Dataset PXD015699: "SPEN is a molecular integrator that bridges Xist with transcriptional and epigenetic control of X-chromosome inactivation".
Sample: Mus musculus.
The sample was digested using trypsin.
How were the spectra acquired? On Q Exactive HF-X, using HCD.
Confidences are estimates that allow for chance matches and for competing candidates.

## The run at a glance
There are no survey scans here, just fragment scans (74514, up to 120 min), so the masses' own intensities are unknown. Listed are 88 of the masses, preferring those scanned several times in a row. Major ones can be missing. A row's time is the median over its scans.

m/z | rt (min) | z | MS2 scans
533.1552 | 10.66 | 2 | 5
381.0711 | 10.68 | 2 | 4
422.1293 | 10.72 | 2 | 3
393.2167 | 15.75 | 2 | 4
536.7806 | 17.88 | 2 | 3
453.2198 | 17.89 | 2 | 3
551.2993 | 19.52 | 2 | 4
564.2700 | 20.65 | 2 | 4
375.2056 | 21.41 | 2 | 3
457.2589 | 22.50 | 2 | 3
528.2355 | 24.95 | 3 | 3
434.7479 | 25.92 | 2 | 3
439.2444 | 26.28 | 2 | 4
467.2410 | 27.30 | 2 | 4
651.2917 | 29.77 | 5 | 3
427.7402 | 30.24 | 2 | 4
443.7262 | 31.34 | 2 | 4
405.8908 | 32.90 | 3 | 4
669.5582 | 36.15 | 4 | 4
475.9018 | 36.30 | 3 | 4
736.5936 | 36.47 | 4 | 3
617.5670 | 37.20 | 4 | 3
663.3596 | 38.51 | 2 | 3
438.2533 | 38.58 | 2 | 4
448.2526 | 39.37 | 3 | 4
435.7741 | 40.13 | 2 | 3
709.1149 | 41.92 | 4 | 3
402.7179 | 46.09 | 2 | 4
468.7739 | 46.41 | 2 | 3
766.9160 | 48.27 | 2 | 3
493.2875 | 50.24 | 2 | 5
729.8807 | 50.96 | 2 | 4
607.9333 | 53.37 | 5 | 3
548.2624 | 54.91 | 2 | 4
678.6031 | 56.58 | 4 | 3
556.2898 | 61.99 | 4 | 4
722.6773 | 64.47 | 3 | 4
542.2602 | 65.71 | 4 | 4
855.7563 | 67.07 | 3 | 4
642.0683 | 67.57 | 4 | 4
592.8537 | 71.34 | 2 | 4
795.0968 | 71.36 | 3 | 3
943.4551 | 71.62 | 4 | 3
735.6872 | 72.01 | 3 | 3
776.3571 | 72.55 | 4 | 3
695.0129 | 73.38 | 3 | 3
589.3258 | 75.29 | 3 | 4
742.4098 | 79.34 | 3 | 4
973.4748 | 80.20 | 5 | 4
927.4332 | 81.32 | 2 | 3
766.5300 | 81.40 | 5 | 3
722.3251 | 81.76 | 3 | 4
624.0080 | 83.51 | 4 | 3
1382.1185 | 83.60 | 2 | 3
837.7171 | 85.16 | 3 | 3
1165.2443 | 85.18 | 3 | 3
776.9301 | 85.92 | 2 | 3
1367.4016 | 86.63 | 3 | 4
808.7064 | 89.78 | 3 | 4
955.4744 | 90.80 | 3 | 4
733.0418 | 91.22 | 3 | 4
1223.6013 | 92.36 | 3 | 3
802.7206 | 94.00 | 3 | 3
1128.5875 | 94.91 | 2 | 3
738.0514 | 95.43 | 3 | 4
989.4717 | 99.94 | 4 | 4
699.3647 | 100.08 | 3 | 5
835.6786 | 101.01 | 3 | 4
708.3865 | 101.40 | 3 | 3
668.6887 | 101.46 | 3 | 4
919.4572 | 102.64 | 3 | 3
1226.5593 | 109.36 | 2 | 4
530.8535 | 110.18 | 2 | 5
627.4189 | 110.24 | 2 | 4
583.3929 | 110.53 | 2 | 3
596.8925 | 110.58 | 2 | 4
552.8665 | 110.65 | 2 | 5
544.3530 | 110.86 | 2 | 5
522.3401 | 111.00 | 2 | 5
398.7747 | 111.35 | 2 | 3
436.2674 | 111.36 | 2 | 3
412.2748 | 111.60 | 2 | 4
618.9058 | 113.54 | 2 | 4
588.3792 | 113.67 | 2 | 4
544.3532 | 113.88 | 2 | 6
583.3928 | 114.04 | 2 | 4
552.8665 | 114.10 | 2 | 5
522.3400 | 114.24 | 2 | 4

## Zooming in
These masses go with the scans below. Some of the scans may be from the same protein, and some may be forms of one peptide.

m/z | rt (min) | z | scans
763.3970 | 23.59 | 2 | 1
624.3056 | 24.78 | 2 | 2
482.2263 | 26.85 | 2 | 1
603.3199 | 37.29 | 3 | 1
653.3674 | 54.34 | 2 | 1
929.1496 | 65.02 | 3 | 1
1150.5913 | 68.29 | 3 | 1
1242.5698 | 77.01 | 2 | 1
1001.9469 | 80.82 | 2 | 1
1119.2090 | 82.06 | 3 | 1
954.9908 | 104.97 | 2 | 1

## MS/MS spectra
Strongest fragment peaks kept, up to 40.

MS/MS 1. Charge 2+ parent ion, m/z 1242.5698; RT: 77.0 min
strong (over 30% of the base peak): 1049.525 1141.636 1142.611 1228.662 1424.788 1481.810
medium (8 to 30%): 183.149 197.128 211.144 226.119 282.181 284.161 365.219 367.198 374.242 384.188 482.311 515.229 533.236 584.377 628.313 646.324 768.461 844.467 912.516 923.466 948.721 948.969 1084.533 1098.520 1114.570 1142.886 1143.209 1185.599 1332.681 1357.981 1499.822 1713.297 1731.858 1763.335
Annotated peaks: y(4) (374.242) | y(6) +PL (584.377) | y(8) +PS (768.461) | y(10) +GS (912.516) | y(12) +SD (1114.570) | y(14) +FA (1332.681) | y(18) (1731.858) | y(22) 2+ (1098.520) | y(22)-H3PO4 2+ (1049.525)
Proposed sequence: NSSPSIS[Phospho]PNTSFASDGSPSPLGGIK, 0.75; or NSSPS[Phospho]ISPNTSFASDGSPSPLGGIK, 0.10
The peaks do not settle the modification site.

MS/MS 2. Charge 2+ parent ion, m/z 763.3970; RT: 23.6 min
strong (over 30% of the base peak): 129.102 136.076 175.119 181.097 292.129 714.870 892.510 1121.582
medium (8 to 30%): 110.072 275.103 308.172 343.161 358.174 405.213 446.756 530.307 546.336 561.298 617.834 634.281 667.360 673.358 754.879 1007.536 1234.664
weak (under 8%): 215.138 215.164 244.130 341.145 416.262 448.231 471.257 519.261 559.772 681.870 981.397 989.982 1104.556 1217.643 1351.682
Annotated peaks: y(1) +R (175.119) | y(3) +QI (416.262) | y(4) +N (530.307) | y(5) +H (667.360) | y(7) +KP (892.510) | y(7) 2+ (446.756) | y(8) +D (1007.536) | y(9) +N (1121.582) | y(9) 2+ (561.298) | y(10) +I (1234.664) | y(10) 2+ (617.834) | y(11) 2+ +Q (681.870) | b(2) +YQ (292.129) | b(3) +I (405.213) | b(4) +N (519.261) | b(5) +D (634.281) | b(11) (1351.682) | y(9)-NH3 (1104.556) | y(10)-NH3 (1217.643) | y(11)-NH3 2+ (673.358) | b(2)-NH3 (275.103) | precursor-NH3 2+ (754.879) | internal DK (244.130) | internal IND (343.161) | internal NDK (358.174) | internal INDK (471.257) | imm H (110.072) | imm Y (136.076)
Proposed sequence: YQINDKPHNQIR, 0.99

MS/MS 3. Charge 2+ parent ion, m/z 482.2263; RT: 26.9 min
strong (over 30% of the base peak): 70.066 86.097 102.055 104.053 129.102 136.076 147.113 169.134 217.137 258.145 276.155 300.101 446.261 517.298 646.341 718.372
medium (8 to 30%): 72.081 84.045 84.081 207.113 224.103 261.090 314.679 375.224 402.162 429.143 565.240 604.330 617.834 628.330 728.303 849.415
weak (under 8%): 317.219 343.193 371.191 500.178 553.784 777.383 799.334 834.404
Annotated peaks: y(1) +K (147.113) | y(2) +E (276.155) | y(3) +V (375.224) | y(4) +A (446.261) | y(5) +A (517.298) | y(6) +E (646.341) | y(7) +M (777.383) | y(8) +G (834.404) | y(1)-H2O (129.102) | y(2)-H2O (258.145) | y(6)-H2O (628.330) | b(3)-H2O (300.101) | b(4)-H2O (429.143) | b(5)-H2O (500.178) | b(8)-H2O (799.334) | a(1) (102.055) | internal ME (261.090) | internal EAAV (371.191) | imm V (72.081) | imm E-H2O (84.045) | imm K-NH3 (84.081) | imm M (104.053)
Proposed sequence: EGMEAAVEK, 0.99
Further peaks fit a co-eluting peptide: LMNSAEVAK, charge 2, m/z 481.75; its peaks: y(3) (317.219) | y(6) (604.330) | y(7) (718.372) | y(8) (849.415)

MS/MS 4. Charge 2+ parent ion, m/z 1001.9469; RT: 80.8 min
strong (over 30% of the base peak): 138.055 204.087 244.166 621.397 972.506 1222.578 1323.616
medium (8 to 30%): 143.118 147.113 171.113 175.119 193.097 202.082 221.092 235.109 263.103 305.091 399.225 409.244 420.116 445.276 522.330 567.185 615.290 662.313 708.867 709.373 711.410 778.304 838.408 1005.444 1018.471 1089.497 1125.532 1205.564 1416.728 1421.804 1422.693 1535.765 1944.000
Annotated peaks: y(1) +K (147.113) | y(4) +NLA (445.276) | y(7) +FMD (838.408) | y(10) +GTE (1125.532) | y(11) +P (1222.578) | y(12) +T (1323.616) | y(12) 2+ (662.313) | b(2) +FD (263.103) | b(5) +SNC (567.185) | y(11)-NH3 (1205.564) | a(2) (235.109) | internal SNC (305.091) | internal DSNC (420.116)
Proposed sequence: FDSNCITPGTEFMDNLAK, 0.90

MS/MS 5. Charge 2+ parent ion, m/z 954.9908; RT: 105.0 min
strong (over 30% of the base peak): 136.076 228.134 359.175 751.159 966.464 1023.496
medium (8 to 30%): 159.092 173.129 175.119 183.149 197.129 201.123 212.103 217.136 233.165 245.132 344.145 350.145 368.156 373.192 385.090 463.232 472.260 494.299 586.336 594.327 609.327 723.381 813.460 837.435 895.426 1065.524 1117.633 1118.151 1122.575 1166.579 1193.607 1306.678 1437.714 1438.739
Annotated peaks: y(4) (494.299) | y(5) +D (609.327) | y(7) +VE (837.435) | y(8) +E (966.464) | y(9) +G (1023.496) | y(10) +V (1122.575) | y(11) +A (1193.607) | y(12) +L (1306.678) | y(13) +M (1437.714) | b(2) +VQ (228.134) | b(3) +M (359.175) | b(4) +I (472.260) | internal VED (344.145) | internal QMI (373.192)
Proposed sequence: VQMIMLAVGEVEDSIFK, 0.99

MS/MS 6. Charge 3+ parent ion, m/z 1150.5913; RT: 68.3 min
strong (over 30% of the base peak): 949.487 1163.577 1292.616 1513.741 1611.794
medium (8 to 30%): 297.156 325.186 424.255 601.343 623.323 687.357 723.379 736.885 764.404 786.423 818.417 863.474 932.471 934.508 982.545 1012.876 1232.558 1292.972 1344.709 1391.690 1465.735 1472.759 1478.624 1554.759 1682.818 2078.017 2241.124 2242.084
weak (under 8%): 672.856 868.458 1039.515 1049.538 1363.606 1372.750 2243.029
Annotated peaks: y(6) (601.343) | y(7) +Y (764.404) | y(8) +V (863.474) | y(9) +A (934.508) | y(10) +D (1049.538) | y(12) +GG (1163.577) | y(13) +E (1292.616) | y(14) +V (1391.690) | y(15) +Y (1554.759) | y(16) +Q (1682.818) | y(20) (2078.017) | y(20) 2+ (1039.515) | y(21) +Y (2241.124) | y(28) 2+ (1513.741) | y(30) 2+ +PV (1611.794) | b(3) +VQP (325.186) | b(4) +V (424.255) | b(12) (1372.750) | internal PAQ (297.156) | internal PPQVQH (687.357)
Proposed sequence: VQPVPPQVQHVYPAQVQYVEGGDAVYANGAIR, 0.90

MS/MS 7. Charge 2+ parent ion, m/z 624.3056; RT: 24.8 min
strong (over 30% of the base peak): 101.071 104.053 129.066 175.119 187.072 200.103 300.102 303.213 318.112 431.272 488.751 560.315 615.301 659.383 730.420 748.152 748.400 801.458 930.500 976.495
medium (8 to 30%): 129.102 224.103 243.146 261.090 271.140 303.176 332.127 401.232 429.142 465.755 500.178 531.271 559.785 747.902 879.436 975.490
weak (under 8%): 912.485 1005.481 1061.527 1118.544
Compared with scan 3, the neutral mass is about 284.16 Da heavier. Moved by the same mass: that scan's y(1) to 431.272 (y(3) here), y(2) to 560.315 (y(4) here), y(3) to 659.383 (y(5) here), y(4) to 730.420 (y(6) here), y(5) to 801.458 (y(7) here).
Annotated peaks: y(1) +R (175.119) | y(2) +Q (303.176) | y(3) +K (431.272) | y(4) +E (560.315) | y(5) +V (659.383) | y(6) +A (730.420) | y(7) +A (801.458) | y(7) 2+ (401.232) | y(8) +E (930.500) | y(8) 2+ (465.755) | y(9) 2+ +M (531.271) | y(10) 2+ +G (559.785) | b(2) +EG (187.072) | b(3) +M (318.112) | y(8)-H2O (912.485) | b(3)-H2O (300.102) | b(4)-H2O (429.142) | b(5)-H2O (500.178) | precursor-H2O 2+ (615.301) | internal ME (261.090) | internal MEA (332.127) | imm Q (101.071) | imm M (104.053)
Proposed sequence: EGMEAAVEKQR, 0.99

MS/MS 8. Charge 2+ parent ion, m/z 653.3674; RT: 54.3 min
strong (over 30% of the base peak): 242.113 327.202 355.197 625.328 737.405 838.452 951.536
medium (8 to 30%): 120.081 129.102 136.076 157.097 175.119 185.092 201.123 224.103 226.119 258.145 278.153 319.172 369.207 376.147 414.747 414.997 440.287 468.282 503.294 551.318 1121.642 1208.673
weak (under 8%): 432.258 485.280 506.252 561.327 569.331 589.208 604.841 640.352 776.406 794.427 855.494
Annotated peaks: y(1) +R (175.119) | y(3) +GS (319.172) | y(4) +L (432.258) | y(5) +A (503.294) | y(6) +H (640.352) | y(7) +P (737.405) | y(7) 2+ (369.207) | y(8) +T (838.452) | y(9) +L (951.536) | y(11) +GI (1121.642) | y(11) 2+ (561.327) | y(12) +S (1208.673) | y(12) 2+ (604.841) | b(2) +PS (185.092) | b(3) +G (242.113) | b(4) +I (355.197) | b(5) +L (468.282) | b(6) +T (569.331) | y(5)-H2O (485.280) | b(3)-H2O (224.103) | b(6)-H2O (551.318) | a(2) (157.097) | a(4) (327.202) | a(5) (440.287) | internal SGI (258.145)
Proposed sequence: PSGILTPHALGSR, 0.99

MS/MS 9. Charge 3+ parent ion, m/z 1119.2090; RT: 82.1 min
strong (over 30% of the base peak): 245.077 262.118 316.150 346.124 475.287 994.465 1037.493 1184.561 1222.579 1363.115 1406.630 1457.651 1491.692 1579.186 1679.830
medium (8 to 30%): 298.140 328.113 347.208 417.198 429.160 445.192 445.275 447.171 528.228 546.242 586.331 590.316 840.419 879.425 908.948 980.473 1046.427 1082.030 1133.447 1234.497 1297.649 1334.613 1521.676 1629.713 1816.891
Annotated peaks: y(4) (445.275) | y(11) (1222.579) | b(3) +GGF (262.118) | b(16) (1816.891) | b(16) 2+ (908.948)
Proposed sequence: GGFLPPEEIKERFDSNCITPGTEFMDNLAK, 0.60

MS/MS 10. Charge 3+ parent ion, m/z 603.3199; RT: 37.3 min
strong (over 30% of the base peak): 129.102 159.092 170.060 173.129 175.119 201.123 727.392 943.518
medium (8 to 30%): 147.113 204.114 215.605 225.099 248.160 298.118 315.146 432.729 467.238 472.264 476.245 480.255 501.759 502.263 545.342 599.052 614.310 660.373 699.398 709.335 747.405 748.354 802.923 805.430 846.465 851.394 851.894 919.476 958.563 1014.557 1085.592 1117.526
Annotated peaks: y(1) +R (175.119) | y(4) +EKI (545.342) | y(5) +D (660.373) | y(7) +SV (846.465) | y(8) +P (943.518) | y(8) 2+ (472.264) | y(9) +A (1014.557) | y(10) +A (1085.592) | y(14) 2+ (747.405) | b(2) +WQ (315.146) | y(15)-NH3 2+ (802.923) | b(2)-NH3 (298.118) | imm W (159.092)
Proposed sequence: WQATVHAAPSVDEKIR, 0.99

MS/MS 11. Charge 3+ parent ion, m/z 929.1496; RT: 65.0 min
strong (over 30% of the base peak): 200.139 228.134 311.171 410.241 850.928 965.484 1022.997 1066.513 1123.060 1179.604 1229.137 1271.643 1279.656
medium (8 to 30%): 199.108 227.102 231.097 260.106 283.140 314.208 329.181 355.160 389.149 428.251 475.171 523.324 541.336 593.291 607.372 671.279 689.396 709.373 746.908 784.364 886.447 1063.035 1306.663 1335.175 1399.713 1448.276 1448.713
Annotated peaks: y(4) (607.372) | y(11) 2+ (709.373) | y(14) 2+ +PGE (850.928) | y(15) 2+ +A (886.447) | y(17) 2+ +AS (965.484) | y(18) 2+ +D (1022.997) | y(19) 2+ +S (1066.513) | y(20) 2+ +L (1123.060) | y(21) 2+ +I (1179.604) | y(22) 2+ +V (1229.137) | y(23) 2+ +T (1279.656) | b(2) +NL (228.134) | b(3) +T (329.181) | b(4) +V (428.251) | b(5) +I (541.336) | y(11)-H2O (1399.713) | b(3)-H2O (311.171) | b(4)-H2O (410.241) | b(5)-H2O (523.324) | a(2) (200.139) | internal LTV (314.208) | internal APGE (355.160)
Proposed sequence: NLTVILSDASAPGEGEHKIMDYIRR, 0.90

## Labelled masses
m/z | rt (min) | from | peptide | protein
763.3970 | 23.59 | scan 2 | YQINDKPHNQIR | Mrps30
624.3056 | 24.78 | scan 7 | EGMEAAVEKQR | Xrn2
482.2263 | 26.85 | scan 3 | EGMEAAVEK | Xrn2
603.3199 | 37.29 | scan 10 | WQATVHAAPSVDEKIR | Mrps30
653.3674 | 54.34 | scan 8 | PSGILTPHALGSR | Xrn2
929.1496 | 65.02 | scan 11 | NLTVILSDASAPGEGEHKIMDYIRR | Xrn2
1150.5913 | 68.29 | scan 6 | VQPVPPQVQHVYPAQVQYVEGGDAVYANGAIR | Rfx2
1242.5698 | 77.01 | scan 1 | NSSPSIS[Phospho]PNTSFASDGSPSPLGGIK (site uncertain) | Xrn2
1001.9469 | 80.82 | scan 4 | FDSNCITPGTEFMDNLAK | Xrn2
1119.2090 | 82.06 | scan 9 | GGFLPPEEIKERFDSNCITPGTEFMDNLAK (uncertain) | Xrn2, if the peptide is right
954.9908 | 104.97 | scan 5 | VQMIMLAVGEVEDSIFK | Xrn2

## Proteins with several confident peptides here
- Scans 1, 3, 4, 5, 7, 8 and 11: 7 peptides of 5'-3' exoribonuclease 2 (Xrn2, Q9DBR1). These scans cover residues 124-134, 155-172, 190-214, 389-405, 434-446 and 469-493 of its 951 residues. Scan 9 may belong here too.
- Scans 2 and 10: 2 peptides of Large ribosomal subunit protein mL65 (Mrps30, Q9D0G0). These scans cover residues 66-81 and 225-236 of its 442 residues.